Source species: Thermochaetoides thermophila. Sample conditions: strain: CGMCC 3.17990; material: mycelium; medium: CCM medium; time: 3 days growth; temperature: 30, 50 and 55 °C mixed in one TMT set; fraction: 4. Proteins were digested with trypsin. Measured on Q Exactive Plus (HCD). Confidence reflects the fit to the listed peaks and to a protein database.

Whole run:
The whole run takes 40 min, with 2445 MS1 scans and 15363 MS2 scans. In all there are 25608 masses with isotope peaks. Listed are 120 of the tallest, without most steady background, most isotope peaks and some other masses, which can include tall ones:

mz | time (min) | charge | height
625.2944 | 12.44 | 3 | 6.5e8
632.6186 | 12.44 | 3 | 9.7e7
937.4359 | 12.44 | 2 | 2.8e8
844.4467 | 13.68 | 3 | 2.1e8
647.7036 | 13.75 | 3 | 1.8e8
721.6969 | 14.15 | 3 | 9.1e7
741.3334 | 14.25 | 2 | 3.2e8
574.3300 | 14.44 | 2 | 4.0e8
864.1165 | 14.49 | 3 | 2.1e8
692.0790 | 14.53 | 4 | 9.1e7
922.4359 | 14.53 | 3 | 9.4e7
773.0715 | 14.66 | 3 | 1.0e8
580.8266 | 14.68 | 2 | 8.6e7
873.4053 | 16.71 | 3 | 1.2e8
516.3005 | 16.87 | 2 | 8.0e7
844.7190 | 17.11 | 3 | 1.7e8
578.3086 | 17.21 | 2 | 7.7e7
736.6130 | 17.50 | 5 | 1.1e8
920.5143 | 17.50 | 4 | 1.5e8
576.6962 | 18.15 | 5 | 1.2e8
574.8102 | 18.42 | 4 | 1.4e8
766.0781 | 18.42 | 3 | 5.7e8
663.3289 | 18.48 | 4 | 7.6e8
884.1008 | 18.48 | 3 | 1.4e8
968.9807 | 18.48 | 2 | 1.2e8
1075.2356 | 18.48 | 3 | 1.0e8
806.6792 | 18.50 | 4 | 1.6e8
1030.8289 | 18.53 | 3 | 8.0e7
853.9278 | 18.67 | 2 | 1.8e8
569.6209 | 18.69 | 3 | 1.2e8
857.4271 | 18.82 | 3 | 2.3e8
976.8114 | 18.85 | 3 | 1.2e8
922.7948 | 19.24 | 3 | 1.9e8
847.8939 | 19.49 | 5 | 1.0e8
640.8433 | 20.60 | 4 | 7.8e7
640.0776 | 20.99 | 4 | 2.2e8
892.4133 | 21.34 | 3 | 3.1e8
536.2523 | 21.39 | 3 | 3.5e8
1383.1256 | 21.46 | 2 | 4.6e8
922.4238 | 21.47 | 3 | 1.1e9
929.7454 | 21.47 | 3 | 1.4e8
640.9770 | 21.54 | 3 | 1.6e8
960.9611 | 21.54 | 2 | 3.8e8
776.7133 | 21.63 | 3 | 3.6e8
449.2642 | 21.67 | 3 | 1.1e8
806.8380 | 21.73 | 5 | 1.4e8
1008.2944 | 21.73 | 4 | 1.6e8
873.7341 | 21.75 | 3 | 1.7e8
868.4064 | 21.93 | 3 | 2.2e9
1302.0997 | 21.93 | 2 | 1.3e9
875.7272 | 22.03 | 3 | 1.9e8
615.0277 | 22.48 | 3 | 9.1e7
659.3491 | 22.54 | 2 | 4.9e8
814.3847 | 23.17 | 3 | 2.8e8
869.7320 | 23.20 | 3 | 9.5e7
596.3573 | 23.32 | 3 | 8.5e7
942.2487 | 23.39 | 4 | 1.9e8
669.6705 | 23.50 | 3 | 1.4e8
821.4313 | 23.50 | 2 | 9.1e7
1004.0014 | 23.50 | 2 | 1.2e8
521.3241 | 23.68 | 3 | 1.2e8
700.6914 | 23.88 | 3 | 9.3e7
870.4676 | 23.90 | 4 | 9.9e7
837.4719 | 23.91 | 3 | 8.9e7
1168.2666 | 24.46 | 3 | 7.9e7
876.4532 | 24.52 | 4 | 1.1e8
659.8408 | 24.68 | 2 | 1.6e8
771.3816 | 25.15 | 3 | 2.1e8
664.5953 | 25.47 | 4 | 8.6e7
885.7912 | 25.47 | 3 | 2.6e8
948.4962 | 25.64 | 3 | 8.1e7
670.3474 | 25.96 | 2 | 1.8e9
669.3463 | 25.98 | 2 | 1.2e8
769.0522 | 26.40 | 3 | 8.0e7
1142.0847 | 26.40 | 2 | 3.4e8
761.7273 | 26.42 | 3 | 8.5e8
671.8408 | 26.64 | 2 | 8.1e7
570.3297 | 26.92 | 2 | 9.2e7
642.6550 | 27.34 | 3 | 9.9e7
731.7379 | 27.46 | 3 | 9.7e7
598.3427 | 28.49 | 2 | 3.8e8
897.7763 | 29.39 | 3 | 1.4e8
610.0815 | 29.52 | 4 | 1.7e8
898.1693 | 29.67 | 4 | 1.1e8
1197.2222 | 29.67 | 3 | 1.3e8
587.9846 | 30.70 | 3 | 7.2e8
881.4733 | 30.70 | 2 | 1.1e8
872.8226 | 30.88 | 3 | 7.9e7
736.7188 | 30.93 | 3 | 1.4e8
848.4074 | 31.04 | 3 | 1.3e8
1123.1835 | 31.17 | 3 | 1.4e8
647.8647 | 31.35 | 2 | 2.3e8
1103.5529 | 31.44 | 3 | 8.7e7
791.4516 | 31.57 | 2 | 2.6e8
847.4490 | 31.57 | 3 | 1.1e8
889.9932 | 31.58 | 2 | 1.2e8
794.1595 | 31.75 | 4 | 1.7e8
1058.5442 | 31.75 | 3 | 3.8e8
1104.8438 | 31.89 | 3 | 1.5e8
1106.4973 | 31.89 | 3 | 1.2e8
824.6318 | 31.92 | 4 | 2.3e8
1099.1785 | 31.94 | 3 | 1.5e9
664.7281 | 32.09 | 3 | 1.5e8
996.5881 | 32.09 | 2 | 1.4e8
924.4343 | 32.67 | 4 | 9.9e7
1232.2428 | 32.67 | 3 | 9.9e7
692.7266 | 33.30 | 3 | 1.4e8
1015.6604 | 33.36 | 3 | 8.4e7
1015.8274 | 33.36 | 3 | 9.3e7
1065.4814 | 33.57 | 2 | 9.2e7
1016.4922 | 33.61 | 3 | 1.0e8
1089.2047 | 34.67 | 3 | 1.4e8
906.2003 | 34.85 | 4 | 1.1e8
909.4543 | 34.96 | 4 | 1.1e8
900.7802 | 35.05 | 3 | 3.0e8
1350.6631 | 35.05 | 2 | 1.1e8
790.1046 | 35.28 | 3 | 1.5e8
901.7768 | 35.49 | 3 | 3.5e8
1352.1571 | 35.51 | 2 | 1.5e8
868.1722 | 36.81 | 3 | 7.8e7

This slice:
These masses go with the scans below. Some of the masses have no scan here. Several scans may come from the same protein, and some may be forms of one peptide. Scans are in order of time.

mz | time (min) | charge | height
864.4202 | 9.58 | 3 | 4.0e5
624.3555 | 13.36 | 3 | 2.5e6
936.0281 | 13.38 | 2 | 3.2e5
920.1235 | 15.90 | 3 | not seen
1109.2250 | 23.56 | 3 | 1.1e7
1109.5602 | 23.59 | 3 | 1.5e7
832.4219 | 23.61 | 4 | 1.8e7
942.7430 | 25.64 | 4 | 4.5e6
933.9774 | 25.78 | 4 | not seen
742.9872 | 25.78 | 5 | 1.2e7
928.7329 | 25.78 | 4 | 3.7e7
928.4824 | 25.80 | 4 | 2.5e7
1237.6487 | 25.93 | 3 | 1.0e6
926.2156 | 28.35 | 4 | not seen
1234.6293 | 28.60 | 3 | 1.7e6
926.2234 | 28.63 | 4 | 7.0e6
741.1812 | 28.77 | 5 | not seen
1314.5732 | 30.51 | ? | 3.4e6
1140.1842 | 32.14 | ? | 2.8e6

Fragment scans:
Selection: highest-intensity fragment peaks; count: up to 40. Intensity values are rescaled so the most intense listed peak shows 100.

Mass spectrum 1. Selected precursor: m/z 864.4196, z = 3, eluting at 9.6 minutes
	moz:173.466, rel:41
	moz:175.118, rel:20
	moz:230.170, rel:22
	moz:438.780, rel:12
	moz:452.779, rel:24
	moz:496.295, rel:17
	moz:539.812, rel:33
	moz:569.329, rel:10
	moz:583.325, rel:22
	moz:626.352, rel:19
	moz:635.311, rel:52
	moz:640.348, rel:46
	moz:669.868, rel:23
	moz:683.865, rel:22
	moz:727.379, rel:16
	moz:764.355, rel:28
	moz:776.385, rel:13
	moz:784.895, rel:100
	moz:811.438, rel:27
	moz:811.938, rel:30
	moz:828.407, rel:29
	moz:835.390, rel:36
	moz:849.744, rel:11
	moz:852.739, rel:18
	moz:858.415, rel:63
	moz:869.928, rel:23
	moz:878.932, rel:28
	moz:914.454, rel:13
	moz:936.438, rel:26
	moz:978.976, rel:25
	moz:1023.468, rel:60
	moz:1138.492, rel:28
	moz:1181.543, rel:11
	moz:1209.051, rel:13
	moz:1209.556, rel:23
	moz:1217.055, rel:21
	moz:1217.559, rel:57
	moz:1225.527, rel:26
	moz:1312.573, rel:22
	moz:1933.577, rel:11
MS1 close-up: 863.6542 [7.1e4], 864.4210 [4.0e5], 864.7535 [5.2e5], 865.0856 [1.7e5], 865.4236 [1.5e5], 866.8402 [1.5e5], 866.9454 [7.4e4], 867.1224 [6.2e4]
Peptide: (+229.16)-TK(+229.16)SESSSNSSDSTAEGQSTSR
Confidence in the match: 0.99
Source protein: O-methyltransferase C-terminal domain-containing protein (CTHT_0014040, G0S1L6, Chaetomium thermophilum)
Fragment assignments: [(175.12, "y1"), (230.17, "whole tag"), (452.78, "b4 2+"), (496.30, "b5 2+"), (539.81, "b6 2+"), (583.33, "b7 2+"), (635.31, "y6"), (640.35, "b8 2+"), (683.87, "b9 2+"), (727.38, "b10 2+"), (764.36, "y7"), (776.39, "b11-NH3 2+"), (784.90, "b11 2+"), (828.41, "b12 2+"), (835.39, "y8"), (858.42, "parent-H2O 3+"), (869.93, "b13-H2O 2+"), (878.93, "b13 2+"), (914.45, "b14 2+"), (936.44, "y9"), (978.98, "b15 2+"), (1023.47, "y10"), (1138.49, "y11"), (1225.53, "y12"), (1312.57, "y13")]

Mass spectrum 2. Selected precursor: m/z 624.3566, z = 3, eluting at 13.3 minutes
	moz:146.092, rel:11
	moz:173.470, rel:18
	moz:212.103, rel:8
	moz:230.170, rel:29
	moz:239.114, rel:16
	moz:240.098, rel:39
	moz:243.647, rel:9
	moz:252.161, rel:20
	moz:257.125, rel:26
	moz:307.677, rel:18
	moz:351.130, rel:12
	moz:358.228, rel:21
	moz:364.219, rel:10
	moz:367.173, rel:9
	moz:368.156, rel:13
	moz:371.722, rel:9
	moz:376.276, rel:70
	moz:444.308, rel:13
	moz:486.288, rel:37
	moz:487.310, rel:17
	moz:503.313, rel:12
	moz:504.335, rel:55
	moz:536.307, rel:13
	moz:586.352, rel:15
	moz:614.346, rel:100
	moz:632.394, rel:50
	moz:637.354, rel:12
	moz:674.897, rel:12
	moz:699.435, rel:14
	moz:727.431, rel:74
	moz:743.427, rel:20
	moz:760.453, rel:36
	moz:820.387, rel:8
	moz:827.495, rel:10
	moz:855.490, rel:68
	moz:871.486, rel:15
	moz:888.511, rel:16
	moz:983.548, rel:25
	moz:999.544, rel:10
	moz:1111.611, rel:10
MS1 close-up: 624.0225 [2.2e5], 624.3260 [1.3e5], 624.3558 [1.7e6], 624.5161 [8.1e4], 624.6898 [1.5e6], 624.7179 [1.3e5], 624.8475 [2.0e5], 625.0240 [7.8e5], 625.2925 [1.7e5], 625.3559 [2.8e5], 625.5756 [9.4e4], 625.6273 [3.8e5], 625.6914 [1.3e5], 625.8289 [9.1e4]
Peptide: (+229.16)-QQQLQQQQQQK(+229.16)
Confidence in the match: 0.99
Source protein: 25S rRNA (adenine-N(1))-methyltransferase (RPR8, G0S8E7, Chaetomium thermophilum)
Fragment assignments: [(230.17, "whole tag"), (257.13, "internal-QQ"), (358.23, "b1"), (376.28, "y1"), (486.29, "b2"), (487.31, "y2-NH3"), (504.34, "y2"), (586.35, "a3"), (614.35, "b3"), (632.39, "y3"), (699.44, "a4"), (727.43, "b4"), (743.43, "y4-NH3"), (760.45, "y4"), (827.50, "a5"), (855.49, "b5"), (871.49, "y5-NH3"), (888.51, "y5"), (983.55, "b6"), (999.54, "y6-NH3"), (1111.61, "b7")]

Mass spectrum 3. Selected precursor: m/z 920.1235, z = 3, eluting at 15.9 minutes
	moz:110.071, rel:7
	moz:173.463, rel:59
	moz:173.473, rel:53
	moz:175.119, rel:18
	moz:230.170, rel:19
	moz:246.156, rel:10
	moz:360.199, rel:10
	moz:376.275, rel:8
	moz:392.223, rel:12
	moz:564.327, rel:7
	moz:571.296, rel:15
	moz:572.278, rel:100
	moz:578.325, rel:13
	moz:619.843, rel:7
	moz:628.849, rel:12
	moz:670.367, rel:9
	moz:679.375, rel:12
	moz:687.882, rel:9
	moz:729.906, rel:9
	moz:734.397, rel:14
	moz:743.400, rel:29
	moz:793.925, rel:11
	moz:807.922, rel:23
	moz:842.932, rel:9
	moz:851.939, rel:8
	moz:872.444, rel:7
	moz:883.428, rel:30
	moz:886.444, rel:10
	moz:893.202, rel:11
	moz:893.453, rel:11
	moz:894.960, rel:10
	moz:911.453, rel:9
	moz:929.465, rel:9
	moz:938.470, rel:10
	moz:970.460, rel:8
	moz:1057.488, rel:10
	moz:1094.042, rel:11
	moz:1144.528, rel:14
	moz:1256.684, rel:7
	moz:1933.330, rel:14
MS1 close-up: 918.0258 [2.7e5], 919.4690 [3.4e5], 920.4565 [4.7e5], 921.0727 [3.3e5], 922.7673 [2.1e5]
Peptide: (+229.16)-K(+229.16)GSYSSSTTQESSSPVDPN(+0.98)NAR
Confidence in the match: 0.95
Source protein: Putative phosphoinositide binding protein (CTHT_0026270, G0S6H8, Chaetomium thermophilum)
Fragment assignments: [(175.12, "y1"), (230.17, "whole tag"), (246.16, "y2"), (360.20, "y3"), (572.28, "y5"), (578.33, "b7 2+"), (619.84, "b8-H2O 2+"), (628.85, "b8 2+"), (670.37, "b9-H2O 2+"), (679.38, "b9 2+"), (734.40, "b10-H2O 2+"), (743.40, "b10 2+"), (807.92, "b11 2+"), (842.93, "b12-NH3 2+"), (883.43, "y8"), (886.44, "b13-NH3 2+"), (894.96, "b13 2+"), (929.47, "b14-H2O 2+"), (938.47, "b14 2+"), (970.46, "y9"), (1057.49, "y10"), (1094.04, "b17 2+"), (1144.53, "y11"), (1256.68, "b8")]

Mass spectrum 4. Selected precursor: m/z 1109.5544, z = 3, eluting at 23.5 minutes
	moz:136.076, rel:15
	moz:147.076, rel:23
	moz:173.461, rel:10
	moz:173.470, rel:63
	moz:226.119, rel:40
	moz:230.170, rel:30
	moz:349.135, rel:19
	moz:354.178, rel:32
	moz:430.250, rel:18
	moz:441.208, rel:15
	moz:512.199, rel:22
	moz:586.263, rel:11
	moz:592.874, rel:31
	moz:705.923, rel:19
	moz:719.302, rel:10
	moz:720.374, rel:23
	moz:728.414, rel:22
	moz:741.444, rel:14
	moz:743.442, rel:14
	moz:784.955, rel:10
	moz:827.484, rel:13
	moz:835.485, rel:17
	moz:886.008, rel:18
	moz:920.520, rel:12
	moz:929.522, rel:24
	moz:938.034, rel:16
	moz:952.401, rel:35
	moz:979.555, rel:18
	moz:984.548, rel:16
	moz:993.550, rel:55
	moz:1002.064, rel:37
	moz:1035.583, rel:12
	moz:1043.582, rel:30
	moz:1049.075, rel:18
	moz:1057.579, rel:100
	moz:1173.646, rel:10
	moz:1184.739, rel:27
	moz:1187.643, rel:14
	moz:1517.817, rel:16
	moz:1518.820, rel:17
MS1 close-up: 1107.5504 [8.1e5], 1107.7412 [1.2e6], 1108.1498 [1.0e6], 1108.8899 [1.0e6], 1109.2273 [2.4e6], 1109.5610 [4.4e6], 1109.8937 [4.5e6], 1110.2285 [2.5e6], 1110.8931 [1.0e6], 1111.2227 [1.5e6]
Peptide: (+229.16)-AELGQVK(+229.16)PEASTTSQQPYPQQSYN(+0.98)SQ isolated at M+1
Confidence in the match: 0.85
Source protein: MARVEL domain-containing protein (CTHT_0037710, G0S864, Chaetomium thermophilum)
Fragment assignments: [(136.08, "imm(Y)"), (147.08, "y1"), (226.12, "internal-QP"), (230.17, "whole tag"), (349.14, "y3"), (354.18, "internal-QQP"), (430.25, "b2"), (441.21, "internal-SQQP"), (512.20, "y4"), (592.87, "b7 2+"), (705.92, "b9 2+"), (719.30, "internal-PQQSYN(+0.98)"), (728.41, "b5"), (741.44, "b10 2+"), (784.96, "b11 2+"), (827.48, "b6"), (835.49, "b12 2+"), (886.01, "b13 2+"), (920.52, "b14-H2O 2+"), (929.52, "b14 2+"), (952.40, "y8"), (984.55, "b15-H2O 2+"), (993.55, "b15 2+"), (1049.08, "b16-NH3 2+"), (1057.58, "b16 2+"), (1184.74, "b7"), (1187.64, "b18 2+")]

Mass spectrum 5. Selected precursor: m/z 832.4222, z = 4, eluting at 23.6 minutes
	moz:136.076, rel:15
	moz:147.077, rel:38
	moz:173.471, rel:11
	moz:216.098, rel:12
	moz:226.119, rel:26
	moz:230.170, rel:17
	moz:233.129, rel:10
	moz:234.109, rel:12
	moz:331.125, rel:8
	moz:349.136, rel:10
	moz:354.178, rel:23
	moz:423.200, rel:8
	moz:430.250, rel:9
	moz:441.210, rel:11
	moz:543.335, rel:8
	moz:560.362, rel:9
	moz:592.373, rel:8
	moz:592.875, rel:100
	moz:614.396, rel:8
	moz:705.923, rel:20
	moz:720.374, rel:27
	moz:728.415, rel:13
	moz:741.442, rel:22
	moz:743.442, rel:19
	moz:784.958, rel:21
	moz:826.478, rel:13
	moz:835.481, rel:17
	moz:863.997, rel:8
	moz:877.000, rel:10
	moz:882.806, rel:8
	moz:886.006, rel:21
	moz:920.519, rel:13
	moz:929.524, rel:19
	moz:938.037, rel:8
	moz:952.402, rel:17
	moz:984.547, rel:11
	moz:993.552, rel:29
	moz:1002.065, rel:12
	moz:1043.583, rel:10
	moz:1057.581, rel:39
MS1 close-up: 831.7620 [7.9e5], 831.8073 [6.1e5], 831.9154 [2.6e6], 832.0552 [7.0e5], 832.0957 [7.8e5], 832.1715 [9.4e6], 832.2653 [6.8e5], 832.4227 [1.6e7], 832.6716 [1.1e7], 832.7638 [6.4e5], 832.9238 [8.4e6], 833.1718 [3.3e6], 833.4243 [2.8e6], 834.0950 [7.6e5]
Peptide: (+229.16)-AELGQVK(+229.16)PEASTTSQQPYPQQSYN(+0.98)SQ isolated at M+1
Confidence in the match: 0.90
Source protein: MARVEL domain-containing protein (CTHT_0037710, G0S864, Chaetomium thermophilum)
Fragment assignments: [(136.08, "imm(Y)"), (147.08, "y1"), (216.10, "y2-H2O"), (226.12, "internal-QP"), (230.17, "whole tag"), (234.11, "y2"), (331.13, "y3-H2O"), (349.14, "y3"), (354.18, "internal-QQP"), (430.25, "b2"), (441.21, "internal-SQQP"), (543.34, "b3"), (592.88, "b7 2+"), (705.92, "b9 2+"), (728.42, "b5"), (741.44, "b10 2+"), (784.96, "b11 2+"), (826.48, "b12-H2O 2+"), (835.48, "b12 2+"), (877.00, "b13-H2O 2+"), (886.01, "b13 2+"), (920.52, "b14-H2O 2+"), (929.52, "b14 2+"), (952.40, "y8"), (984.55, "b15-H2O 2+"), (993.55, "b15 2+"), (1057.58, "b16 2+")]

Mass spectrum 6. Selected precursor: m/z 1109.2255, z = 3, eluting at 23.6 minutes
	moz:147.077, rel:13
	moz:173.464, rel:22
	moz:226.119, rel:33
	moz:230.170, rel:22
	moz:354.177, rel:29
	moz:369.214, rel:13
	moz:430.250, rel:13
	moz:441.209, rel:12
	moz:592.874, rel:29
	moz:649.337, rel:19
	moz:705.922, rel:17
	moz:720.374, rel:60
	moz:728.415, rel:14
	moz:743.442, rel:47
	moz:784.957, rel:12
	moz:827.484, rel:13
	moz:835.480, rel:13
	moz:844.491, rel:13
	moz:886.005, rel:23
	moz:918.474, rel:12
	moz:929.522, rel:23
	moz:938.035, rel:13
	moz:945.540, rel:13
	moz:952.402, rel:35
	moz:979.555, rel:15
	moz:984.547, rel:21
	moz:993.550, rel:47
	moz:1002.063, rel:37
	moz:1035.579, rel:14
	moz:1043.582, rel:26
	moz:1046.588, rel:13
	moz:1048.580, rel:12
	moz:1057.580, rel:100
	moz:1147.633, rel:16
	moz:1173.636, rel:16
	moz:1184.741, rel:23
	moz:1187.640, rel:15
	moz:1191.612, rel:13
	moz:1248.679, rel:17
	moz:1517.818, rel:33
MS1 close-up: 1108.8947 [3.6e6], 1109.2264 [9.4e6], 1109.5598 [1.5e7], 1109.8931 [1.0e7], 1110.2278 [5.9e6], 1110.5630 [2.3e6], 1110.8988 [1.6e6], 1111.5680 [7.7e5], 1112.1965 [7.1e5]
Peptide: (+229.16)-AELGQVK(+229.16)PEASTTSQQPYPQQSYN(+0.98)SQ
Confidence in the match: 0.35
Also possible: (+229.16)-AELGQVK(+229.16)PEASTTSQQPYPQQ(+0.98)SYNSQ, probability 0.25; (+229.16)-AELGQVK(+229.16)PEASTTSQQPYPQ(+0.98)QSYNSQ, probability 0.25; (+229.16)-AELGQVK(+229.16)PEASTTSQQPYPQQSYNSQ(+0.98), probability 0.10
Source protein: MARVEL domain-containing protein (CTHT_0037710, G0S864, Chaetomium thermophilum)
Fragment assignments, taking the likeliest candidate: [(147.08, "y1"), (226.12, "internal-QP"), (230.17, "whole tag"), (354.18, "internal-QQP"), (430.25, "b2"), (441.21, "internal-SQQP"), (592.87, "b7 2+"), (705.92, "b9 2+"), (728.42, "b5"), (784.96, "b11 2+"), (827.48, "b6"), (835.48, "b12 2+"), (886.01, "b13 2+"), (929.52, "b14 2+"), (952.40, "y8"), (984.55, "b15-H2O 2+"), (993.55, "b15 2+"), (1048.58, "b16-H2O 2+"), (1057.58, "b16 2+"), (1184.74, "b7"), (1187.64, "b18 2+")]

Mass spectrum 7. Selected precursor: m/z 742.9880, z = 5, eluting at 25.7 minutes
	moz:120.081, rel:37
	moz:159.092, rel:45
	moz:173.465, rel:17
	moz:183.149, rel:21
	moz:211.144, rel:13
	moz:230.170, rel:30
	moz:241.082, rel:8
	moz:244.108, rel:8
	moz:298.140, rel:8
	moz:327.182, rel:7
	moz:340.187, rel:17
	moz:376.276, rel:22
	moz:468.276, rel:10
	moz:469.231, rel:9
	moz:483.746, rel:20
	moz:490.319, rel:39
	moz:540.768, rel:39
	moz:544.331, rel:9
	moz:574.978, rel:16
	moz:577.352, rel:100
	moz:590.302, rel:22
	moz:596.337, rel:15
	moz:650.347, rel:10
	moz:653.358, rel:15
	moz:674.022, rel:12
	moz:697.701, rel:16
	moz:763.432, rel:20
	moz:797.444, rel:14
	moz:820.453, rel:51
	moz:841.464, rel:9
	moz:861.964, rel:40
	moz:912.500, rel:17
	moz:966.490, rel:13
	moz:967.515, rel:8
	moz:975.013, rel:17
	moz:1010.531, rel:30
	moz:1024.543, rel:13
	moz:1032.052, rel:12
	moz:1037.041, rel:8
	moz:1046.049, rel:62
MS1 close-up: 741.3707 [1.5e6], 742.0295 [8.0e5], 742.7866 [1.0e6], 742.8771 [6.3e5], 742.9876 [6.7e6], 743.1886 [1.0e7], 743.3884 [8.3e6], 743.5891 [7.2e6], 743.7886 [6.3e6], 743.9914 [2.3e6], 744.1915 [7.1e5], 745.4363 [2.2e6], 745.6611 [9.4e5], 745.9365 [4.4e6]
Peptide: (+229.16)-THGAGPTDNVGK(+229.16)EPEAAPIEEQGFGWSNK(+229.16)
Confidence in the match: 0.99
Source protein: Catalase-peroxidase (katG, G0SFS6, Chaetomium thermophilum)
Fragment assignments: [(120.08, "imm(F)"), (159.09, "imm(W)"), (183.15, "internal-PI-CO"), (211.14, "internal-PI"), (230.17, "whole tag"), (244.11, "internal-GW"), (298.14, "internal-PEA"), (327.18, "b5 2+"), (340.19, "internal-PIE"), (376.28, "y1"), (468.28, "b2"), (469.23, "internal-PIEE"), (483.75, "b8 2+"), (490.32, "y2"), (540.77, "b9 2+"), (544.33, "internal-GK(+229.16)E"), (574.98, "b13 3+"), (577.35, "y3"), (590.30, "b10 2+"), (596.34, "b4"), (650.35, "b15 3+"), (653.36, "b5"), (674.02, "b16 3+"), (697.70, "b17 3+"), (763.43, "y4"), (797.44, "b12 2+"), (820.45, "y5"), (861.96, "b13 2+"), (966.49, "b8"), (967.52, "y6"), (975.01, "b15 2+"), (1010.53, "b16 2+"), (1024.54, "y7"), (1037.04, "b17-H2O 2+"), (1046.05, "b17 2+")]

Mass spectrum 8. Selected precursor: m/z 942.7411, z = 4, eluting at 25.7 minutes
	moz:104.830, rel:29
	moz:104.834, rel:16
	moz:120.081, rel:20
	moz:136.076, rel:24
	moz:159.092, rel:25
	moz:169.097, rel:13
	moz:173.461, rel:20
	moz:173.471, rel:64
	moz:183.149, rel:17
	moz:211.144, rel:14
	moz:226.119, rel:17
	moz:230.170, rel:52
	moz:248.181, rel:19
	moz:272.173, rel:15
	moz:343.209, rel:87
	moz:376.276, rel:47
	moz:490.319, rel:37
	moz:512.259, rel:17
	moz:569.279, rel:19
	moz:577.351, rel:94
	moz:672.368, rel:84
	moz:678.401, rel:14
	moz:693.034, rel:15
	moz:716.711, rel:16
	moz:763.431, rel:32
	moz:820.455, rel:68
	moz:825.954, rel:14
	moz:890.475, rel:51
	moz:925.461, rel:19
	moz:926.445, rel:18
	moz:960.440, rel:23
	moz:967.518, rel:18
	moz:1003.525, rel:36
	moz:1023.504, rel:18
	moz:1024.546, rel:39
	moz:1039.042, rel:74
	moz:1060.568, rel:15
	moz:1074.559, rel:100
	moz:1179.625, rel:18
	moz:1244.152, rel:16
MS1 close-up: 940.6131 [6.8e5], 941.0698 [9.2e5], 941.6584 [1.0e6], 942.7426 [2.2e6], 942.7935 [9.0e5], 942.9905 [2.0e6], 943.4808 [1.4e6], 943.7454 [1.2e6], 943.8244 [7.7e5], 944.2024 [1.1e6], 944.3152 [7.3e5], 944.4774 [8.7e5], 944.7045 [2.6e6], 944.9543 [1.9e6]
Against scan 7, this peptide measures about 57.03 Da heavier. The peaks in common include that scan's y1, y2, y3, y4, y5, y6 and y7. Moved by the same mass, divided by the ion's charge: scan 7's b8 to 1023.50, b8 2+ to 512.26, b9 2+ to 569.28, b12 2+ to 825.95, b13 2+ to 890.48.
Peptide: (+229.16)-TH(+57.02)GAGPTDNVGK(+229.16)EPEAAPIEEQGFGWSNK(+229.16)
Confidence in the match: 0.55
Also possible: (+229.16)-THGAGPTD(+57.02)NVGK(+229.16)EPEAAPIEEQGFGWSNK(+229.16), probability 0.10
Source protein: Catalase-peroxidase (katG, G0SFS6, Chaetomium thermophilum), if the peptide is right
Fragment assignments, taking the likeliest candidate: [(120.08, "imm(F)"), (159.09, "imm(W)"), (169.10, "internal-AP"), (183.15, "internal-PI-CO"), (211.14, "internal-PI"), (226.12, "internal-AGP"), (230.17, "whole tag"), (376.28, "y1"), (490.32, "y2"), (512.26, "b8 2+"), (569.28, "b9 2+"), (577.35, "y3"), (693.03, "b16 3+"), (716.71, "b17 3+"), (763.43, "y4"), (820.46, "y5"), (825.95, "b12 2+"), (890.48, "b13 2+"), (967.52, "y6"), (1003.53, "b15 2+"), (1023.50, "b8"), (1024.55, "y7"), (1039.04, "b16 2+"), (1074.56, "b17 2+"), (1179.63, "b19 2+"), (1244.15, "b20 2+")]

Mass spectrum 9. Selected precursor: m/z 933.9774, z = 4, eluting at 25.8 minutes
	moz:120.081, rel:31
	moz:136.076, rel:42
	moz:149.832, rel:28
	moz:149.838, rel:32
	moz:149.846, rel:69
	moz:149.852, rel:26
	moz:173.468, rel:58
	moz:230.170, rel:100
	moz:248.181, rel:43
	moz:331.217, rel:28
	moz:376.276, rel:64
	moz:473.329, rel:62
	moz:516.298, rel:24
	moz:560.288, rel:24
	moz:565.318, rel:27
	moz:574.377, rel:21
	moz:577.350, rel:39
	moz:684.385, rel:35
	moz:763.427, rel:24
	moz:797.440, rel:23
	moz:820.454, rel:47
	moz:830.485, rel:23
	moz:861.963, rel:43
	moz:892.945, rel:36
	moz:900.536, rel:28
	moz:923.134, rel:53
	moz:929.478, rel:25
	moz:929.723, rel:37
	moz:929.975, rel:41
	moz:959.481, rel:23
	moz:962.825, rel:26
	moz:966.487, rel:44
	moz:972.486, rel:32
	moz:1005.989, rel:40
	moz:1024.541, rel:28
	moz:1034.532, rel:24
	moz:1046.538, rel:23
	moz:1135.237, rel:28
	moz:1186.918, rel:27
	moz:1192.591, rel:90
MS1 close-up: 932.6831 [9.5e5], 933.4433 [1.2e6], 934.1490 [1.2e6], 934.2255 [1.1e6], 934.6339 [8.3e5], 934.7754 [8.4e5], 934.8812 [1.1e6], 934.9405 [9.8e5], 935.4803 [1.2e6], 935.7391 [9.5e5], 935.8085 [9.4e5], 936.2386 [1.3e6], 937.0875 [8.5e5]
Peptide: (+229.16)-THGAGPTDNVGK(+229.16)EPEAAPIEEQGFGWSNK(+229.16) and a sodium ion in place of a proton (+21.982 Da), position not fixed by the fragments
Confidence in the match: 0.40
Source protein: Catalase-peroxidase (katG, G0SFS6, Chaetomium thermophilum), if the peptide is right
Fragment assignments: [(120.08, "imm(F)"), (230.17, "whole tag"), (331.22, "b1"), (376.28, "y1"), (577.35, "y3"), (763.43, "y4"), (797.44, "b12 2+"), (820.45, "y5"), (861.96, "b13 2+"), (892.95, "y14 2+"), (923.13, "y21 3+"), (929.48, "parent-H2O 4+"), (929.72, "parent-NH3 4+"), (929.98, "parent-NH3 4+ M+1"), (966.49, "b8"), (1005.99, "y16 2+"), (1024.54, "y7")]

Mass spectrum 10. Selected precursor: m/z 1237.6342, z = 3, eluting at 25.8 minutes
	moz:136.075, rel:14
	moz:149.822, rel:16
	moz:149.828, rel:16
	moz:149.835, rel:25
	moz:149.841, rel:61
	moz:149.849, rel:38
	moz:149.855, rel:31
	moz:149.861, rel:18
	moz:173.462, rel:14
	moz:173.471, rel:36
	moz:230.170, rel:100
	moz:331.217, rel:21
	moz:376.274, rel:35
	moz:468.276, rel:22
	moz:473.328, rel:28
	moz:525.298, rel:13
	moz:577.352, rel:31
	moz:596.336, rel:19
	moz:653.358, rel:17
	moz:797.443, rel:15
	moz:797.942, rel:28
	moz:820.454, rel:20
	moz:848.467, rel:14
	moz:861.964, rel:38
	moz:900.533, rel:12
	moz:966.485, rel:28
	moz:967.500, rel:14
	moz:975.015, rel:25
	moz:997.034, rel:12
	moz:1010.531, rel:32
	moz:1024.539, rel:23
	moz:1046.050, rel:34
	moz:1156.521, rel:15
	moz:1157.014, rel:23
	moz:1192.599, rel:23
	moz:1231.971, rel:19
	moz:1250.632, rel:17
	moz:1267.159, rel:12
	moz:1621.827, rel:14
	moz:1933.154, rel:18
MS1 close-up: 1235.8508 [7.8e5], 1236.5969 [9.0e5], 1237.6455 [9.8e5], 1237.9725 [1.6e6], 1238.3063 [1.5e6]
Same neutral mass as scan 7, in a different charge state and at about the same time. Shared peaks include scan 7's b13 2+, b15 2+, b16 2+, b17 2+, y1, y3, y5 and y7.
Peptide: (+229.16)-THGAGPTDNVGK(+229.16)EPEAAPIEEQGFGWSNK(+229.16)
Confidence in the match: 0.99
Source protein: Catalase-peroxidase (katG, G0SFS6, Chaetomium thermophilum)
Fragment assignments: [(230.17, "whole tag"), (331.22, "b1"), (376.27, "y1"), (468.28, "b2"), (525.30, "b3"), (577.35, "y3"), (596.34, "b4"), (653.36, "b5"), (797.44, "b12 2+"), (797.94, "b12 2+ M+1"), (820.45, "y5"), (861.96, "b13 2+"), (966.49, "b8"), (975.02, "b15 2+"), (1010.53, "b16 2+"), (1024.54, "y7"), (1046.05, "b17 2+"), (1231.97, "parent-NH3 3+")]

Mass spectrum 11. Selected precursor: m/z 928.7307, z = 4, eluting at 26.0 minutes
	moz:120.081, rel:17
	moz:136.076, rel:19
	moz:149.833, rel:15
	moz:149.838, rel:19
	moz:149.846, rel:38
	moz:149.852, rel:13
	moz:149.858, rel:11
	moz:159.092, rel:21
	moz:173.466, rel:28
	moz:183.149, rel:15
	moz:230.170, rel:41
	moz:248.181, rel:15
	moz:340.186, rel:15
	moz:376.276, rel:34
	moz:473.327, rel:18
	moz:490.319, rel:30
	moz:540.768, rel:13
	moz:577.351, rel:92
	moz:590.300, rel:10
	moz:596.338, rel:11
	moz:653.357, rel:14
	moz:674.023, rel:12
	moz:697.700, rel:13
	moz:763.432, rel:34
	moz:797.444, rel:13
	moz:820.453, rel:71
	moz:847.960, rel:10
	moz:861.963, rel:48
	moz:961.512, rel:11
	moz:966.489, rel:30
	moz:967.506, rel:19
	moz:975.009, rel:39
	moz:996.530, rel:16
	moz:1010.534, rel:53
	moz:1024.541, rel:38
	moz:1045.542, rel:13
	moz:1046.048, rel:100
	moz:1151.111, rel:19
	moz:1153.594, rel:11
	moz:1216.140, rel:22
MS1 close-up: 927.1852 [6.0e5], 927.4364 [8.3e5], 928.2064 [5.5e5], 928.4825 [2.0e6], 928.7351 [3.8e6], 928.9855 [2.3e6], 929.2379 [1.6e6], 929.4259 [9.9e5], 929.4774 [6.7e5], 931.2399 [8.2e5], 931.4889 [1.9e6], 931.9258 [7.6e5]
Peptide: (+229.16)-THGAGPTDNVGK(+229.16)EPEAAPIEEQGFGWSNK(+229.16) isolated at M+1
Confidence in the match: 0.80
Also possible: (+229.16)-THGAGPTDNVGK(+229.16)EPEAAPIEEQ(+0.98)GFGWSNK(+229.16), probability 0.20
Source protein: Catalase-peroxidase (katG, G0SFS6, Chaetomium thermophilum)
Fragment assignments, taking the likeliest candidate: [(120.08, "imm(F)"), (159.09, "imm(W)"), (230.17, "whole tag"), (340.19, "internal-PIE"), (376.28, "y1"), (490.32, "y2"), (540.77, "b9 2+"), (577.35, "y3"), (590.30, "b10 2+"), (596.34, "b4"), (653.36, "b5"), (674.02, "b16 3+"), (697.70, "b17 3+"), (763.43, "y4"), (797.44, "b12 2+"), (820.45, "y5"), (861.96, "b13 2+"), (966.49, "b8"), (975.01, "b15 2+"), (1010.53, "b16 2+"), (1024.54, "y7"), (1046.05, "b17 2+"), (1151.11, "b19 2+")]

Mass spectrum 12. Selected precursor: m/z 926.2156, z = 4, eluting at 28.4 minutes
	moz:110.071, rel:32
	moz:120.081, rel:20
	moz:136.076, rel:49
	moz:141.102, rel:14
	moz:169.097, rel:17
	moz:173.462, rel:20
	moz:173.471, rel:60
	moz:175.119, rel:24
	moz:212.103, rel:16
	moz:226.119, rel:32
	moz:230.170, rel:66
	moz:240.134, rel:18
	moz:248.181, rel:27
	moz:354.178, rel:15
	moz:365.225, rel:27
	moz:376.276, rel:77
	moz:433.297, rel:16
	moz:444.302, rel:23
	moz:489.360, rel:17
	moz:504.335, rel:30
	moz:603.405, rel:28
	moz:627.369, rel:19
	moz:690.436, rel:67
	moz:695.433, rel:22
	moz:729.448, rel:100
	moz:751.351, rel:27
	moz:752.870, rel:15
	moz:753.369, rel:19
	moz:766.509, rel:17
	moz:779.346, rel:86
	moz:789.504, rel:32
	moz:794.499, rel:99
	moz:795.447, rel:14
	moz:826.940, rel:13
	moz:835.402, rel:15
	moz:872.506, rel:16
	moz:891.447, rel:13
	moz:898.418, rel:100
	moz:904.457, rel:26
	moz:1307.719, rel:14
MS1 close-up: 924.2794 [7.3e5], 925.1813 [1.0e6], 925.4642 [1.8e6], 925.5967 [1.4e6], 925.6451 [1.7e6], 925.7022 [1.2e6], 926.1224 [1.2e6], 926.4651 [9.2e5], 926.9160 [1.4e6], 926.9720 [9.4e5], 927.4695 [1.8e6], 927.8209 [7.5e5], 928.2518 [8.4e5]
Peptide: (+229.16)-LTPPGVPNSTNPAAIYGTTSSSGTN(+0.98)GN(+0.98)GQPQQK(+229.16)
Confidence in the match: 0.25
Also possible: (+229.16)-LTPPGVPNSTNPAAIYGTTSSSGTN(+0.98)GNGQPQQK(+229.16) isolated at M+1, probability 0.05
Source protein: Ribosomal RNA-processing protein 42 (CTHT_0002870, G0RZG4, Chaetomium thermophilum), if the peptide is right
Fragment assignments, taking the likeliest candidate: [(136.08, "imm(Y)"), (230.17, "whole tag"), (240.13, "internal-PAA"), (354.18, "internal-QPQ"), (365.23, "y4 2+"), (376.28, "y1"), (444.30, "b2"), (504.34, "y2"), (695.43, "b5"), (729.45, "y4"), (794.50, "b6"), (1307.72, "b11")]

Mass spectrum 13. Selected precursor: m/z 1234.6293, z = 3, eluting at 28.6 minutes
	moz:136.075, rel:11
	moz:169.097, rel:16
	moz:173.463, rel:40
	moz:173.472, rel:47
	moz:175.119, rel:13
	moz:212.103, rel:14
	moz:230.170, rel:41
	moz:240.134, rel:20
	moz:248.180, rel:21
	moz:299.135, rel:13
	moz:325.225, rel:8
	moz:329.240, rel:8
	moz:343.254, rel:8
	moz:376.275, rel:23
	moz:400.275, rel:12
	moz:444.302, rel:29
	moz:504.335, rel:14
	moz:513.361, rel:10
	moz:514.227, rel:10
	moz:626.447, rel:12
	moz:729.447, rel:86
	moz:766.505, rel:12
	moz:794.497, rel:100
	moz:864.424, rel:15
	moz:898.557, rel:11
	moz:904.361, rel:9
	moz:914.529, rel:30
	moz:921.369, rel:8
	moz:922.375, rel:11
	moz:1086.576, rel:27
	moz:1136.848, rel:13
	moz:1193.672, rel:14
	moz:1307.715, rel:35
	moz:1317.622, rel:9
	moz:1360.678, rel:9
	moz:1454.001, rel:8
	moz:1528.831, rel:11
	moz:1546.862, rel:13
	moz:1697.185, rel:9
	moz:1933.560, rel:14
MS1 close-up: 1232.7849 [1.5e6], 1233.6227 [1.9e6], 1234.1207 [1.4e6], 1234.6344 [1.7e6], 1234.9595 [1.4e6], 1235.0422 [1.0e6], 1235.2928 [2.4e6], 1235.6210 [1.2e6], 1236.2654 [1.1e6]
Peptide: (+229.16)-LTPPGVPNSTNPAAIYGTTSSSGTN(+0.98)GN(+0.98)GQPQQK(+229.16)
Confidence in the match: 0.65
Also possible: (+229.16)-LTPPGVPNSTNPAAIYGTTSSSGTNGN(+0.98)GQPQQK(+229.16) isolated at M+1, probability 0.10
Source protein: Ribosomal RNA-processing protein 42 (CTHT_0002870, G0RZG4, Chaetomium thermophilum), if the peptide is right
Fragment assignments, taking the likeliest candidate: [(136.08, "imm(Y)"), (169.10, "internal-PA"), (212.10, "internal-PN"), (230.17, "whole tag"), (240.13, "internal-PAA"), (299.14, "internal-PNS"), (343.25, "b1"), (376.28, "y1"), (444.30, "b2"), (504.34, "y2"), (513.36, "a3"), (514.23, "internal-PNSTN"), (729.45, "y4"), (766.51, "a6"), (794.50, "b6"), (914.53, "y6"), (1086.58, "y8"), (1193.67, "b10"), (1307.72, "b11"), (1528.83, "b14-H2O")]

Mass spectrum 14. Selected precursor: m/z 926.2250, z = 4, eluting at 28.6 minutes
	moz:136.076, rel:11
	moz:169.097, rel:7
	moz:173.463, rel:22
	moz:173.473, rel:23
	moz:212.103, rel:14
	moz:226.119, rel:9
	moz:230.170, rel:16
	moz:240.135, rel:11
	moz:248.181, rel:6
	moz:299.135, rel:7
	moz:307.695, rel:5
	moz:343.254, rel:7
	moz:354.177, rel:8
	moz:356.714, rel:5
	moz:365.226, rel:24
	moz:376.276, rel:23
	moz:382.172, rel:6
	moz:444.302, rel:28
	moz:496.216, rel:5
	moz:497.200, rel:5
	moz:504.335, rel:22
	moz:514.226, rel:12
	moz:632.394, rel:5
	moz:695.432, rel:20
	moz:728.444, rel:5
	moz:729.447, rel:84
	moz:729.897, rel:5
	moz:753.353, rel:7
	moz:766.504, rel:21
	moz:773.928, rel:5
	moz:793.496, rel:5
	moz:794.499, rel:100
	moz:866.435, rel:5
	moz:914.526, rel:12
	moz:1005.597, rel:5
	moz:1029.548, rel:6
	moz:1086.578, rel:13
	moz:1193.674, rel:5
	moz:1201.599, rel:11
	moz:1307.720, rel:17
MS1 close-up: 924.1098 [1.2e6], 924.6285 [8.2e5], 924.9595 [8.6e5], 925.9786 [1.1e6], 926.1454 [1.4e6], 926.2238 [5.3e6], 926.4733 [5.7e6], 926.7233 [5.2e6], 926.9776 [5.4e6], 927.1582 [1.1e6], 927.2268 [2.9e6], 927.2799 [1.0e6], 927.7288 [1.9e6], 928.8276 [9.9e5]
Peptide: (+229.16)-LTPPGVPNSTNPAAIYGTTSSSGTN(+0.98)GN(+0.98)GQPQQK(+229.16)
Confidence in the match: 0.85
Source protein: Ribosomal RNA-processing protein 42 (CTHT_0002870, G0RZG4, Chaetomium thermophilum)
Fragment assignments: [(136.08, "imm(Y)"), (169.10, "internal-PA"), (212.10, "internal-PN"), (226.12, "internal-QP"), (230.17, "whole tag"), (240.14, "internal-PAA"), (299.14, "internal-PNS"), (343.25, "b1"), (354.18, "internal-QPQ"), (356.71, "y4-NH3 2+"), (365.23, "y4 2+"), (376.28, "y1"), (444.30, "b2"), (504.34, "y2"), (514.23, "internal-PNSTN"), (632.39, "y3"), (695.43, "b5"), (729.45, "y4"), (766.50, "a6"), (794.50, "b6"), (914.53, "y6"), (1005.60, "b8"), (1029.55, "y7"), (1086.58, "y8"), (1193.67, "b10"), (1201.60, "y9"), (1307.72, "b11")]

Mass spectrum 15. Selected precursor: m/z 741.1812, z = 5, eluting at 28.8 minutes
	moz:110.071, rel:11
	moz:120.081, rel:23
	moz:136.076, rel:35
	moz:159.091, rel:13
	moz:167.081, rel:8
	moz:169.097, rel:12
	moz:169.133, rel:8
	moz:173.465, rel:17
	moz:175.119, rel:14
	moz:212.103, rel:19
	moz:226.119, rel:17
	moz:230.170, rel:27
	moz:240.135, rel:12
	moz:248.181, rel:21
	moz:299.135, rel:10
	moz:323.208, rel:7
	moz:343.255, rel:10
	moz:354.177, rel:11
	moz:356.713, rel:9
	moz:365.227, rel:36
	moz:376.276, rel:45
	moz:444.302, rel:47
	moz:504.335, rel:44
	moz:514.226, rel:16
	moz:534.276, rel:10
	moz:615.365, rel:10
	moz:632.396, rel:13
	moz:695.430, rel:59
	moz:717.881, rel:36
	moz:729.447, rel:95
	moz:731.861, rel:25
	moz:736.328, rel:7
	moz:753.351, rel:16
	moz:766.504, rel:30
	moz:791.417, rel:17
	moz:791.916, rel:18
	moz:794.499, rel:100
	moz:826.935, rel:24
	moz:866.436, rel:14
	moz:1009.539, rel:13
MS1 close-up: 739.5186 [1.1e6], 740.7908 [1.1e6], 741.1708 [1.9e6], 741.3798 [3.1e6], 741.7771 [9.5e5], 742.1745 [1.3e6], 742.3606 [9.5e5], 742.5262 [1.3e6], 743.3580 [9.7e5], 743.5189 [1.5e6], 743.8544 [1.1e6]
Peptide: (+229.16)-LTPPGVPNSTNPAAIYGTTSSSGTN(+0.98)GN(+0.98)GQPQQK(+229.16)
Confidence in the match: 0.15
Also possible: (+229.16)-LTPPGVPNSTNPAAIYGTTSSSGTN(+0.98)GNGQPQQK(+229.16) isolated at M+1, probability 0.15; (+229.16)-LTPPGVPNSTNPAAIYGTTSSSGTNGN(+0.98)GQPQQK(+229.16) isolated at M+1, probability 0.15; (+229.16)-LTPPGVPNSTN(+0.98)PAAIYGTTSSSGTN(+0.98)GNGQPQQK(+229.16), probability 0.10
Source protein: Ribosomal RNA-processing protein 42 (CTHT_0002870, G0RZG4, Chaetomium thermophilum), if the peptide is right
Fragment assignments, taking the likeliest candidate: [(136.08, "imm(Y)"), (169.10, "internal-PA"), (212.10, "internal-PN"), (226.12, "internal-QP"), (230.17, "whole tag"), (240.14, "internal-PAA"), (299.14, "internal-PNS"), (343.26, "b1"), (354.18, "internal-QPQ"), (356.71, "y4-NH3 2+"), (365.23, "y4 2+"), (376.28, "y1"), (444.30, "b2"), (504.34, "y2"), (514.23, "internal-PNSTN"), (615.37, "y3-NH3"), (632.40, "y3"), (695.43, "b5"), (729.45, "y4"), (766.50, "a6"), (794.50, "b6")]

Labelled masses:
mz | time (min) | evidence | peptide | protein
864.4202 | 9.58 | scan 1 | (+229.16)-TK(+229.16)SESSSNSSDSTAEGQSTSR | O-methyltransferase C-terminal domain-containing protein (G0S1L6)
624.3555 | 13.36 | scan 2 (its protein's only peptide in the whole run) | (+229.16)-QQQLQQQQQQK(+229.16) | RPR8 (rests on one peptide)
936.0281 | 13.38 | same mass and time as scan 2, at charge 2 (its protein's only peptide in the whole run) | (+229.16)-QQQLQQQQQQK(+229.16) | RPR8 (rests on one peptide)
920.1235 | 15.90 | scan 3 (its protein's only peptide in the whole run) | (+229.16)-K(+229.16)GSYSSSTTQESSSPVDPN(+0.98)NAR | Putative phosphoinositide binding protein (G0S6H8) (rests on one peptide)
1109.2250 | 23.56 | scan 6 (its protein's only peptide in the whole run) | (+229.16)-AELGQVK(+229.16)PEASTTSQQPYPQQSYN(+0.98)SQ (site uncertain) | MARVEL domain-containing protein (G0S864) (rests on one peptide)
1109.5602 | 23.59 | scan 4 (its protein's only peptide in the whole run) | (+229.16)-AELGQVK(+229.16)PEASTTSQQPYPQQSYN(+0.98)SQ isolated at M+1 | MARVEL domain-containing protein (G0S864) (rests on one peptide)
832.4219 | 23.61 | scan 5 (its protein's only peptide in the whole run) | (+229.16)-AELGQVK(+229.16)PEASTTSQQPYPQQSYN(+0.98)SQ isolated at M+1 | MARVEL domain-containing protein (G0S864) (rests on one peptide)
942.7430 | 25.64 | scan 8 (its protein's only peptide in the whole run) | (+229.16)-TH(+57.02)GAGPTDNVGK(+229.16)EPEAAPIEEQGFGWSNK(+229.16) (uncertain) | katG, if the peptide is right (rests on one peptide)
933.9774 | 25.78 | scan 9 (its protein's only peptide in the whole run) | (+229.16)-THGAGPTDNVGK(+229.16)EPEAAPIEEQGFGWSNK(+229.16) with a sodium ion in place of a proton (+21.982 Da); the site is not settled (only a guess) | katG, if the peptide is right (rests on one peptide)
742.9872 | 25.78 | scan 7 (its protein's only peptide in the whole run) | (+229.16)-THGAGPTDNVGK(+229.16)EPEAAPIEEQGFGWSNK(+229.16) | katG (rests on one peptide)
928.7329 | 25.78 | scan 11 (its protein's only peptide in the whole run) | (+229.16)-THGAGPTDNVGK(+229.16)EPEAAPIEEQGFGWSNK(+229.16) isolated at M+1 (uncertain) | katG (rests on one peptide)
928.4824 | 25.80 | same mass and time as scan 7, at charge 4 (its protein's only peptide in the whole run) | (+229.16)-THGAGPTDNVGK(+229.16)EPEAAPIEEQGFGWSNK(+229.16) | katG (rests on one peptide)
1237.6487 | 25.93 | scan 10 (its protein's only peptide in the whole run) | (+229.16)-THGAGPTDNVGK(+229.16)EPEAAPIEEQGFGWSNK(+229.16) | katG (rests on one peptide)
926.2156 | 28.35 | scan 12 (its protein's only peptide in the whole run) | (+229.16)-LTPPGVPNSTNPAAIYGTTSSSGTN(+0.98)GN(+0.98)GQPQQK(+229.16) (only a guess) | Ribosomal RNA-processing protein 42 (G0RZG4), if the peptide is right (rests on one peptide)
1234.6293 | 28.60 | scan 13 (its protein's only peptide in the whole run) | (+229.16)-LTPPGVPNSTNPAAIYGTTSSSGTN(+0.98)GN(+0.98)GQPQQK(+229.16) (uncertain) | Ribosomal RNA-processing protein 42 (G0RZG4), if the peptide is right (rests on one peptide)
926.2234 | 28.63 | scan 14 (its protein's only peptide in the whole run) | (+229.16)-LTPPGVPNSTNPAAIYGTTSSSGTN(+0.98)GN(+0.98)GQPQQK(+229.16) | Ribosomal RNA-processing protein 42 (G0RZG4) (rests on one peptide)
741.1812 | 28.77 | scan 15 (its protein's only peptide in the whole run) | (+229.16)-LTPPGVPNSTNPAAIYGTTSSSGTN(+0.98)GN(+0.98)GQPQQK(+229.16) (only a guess) | Ribosomal RNA-processing protein 42 (G0RZG4), if the peptide is right (rests on one peptide)
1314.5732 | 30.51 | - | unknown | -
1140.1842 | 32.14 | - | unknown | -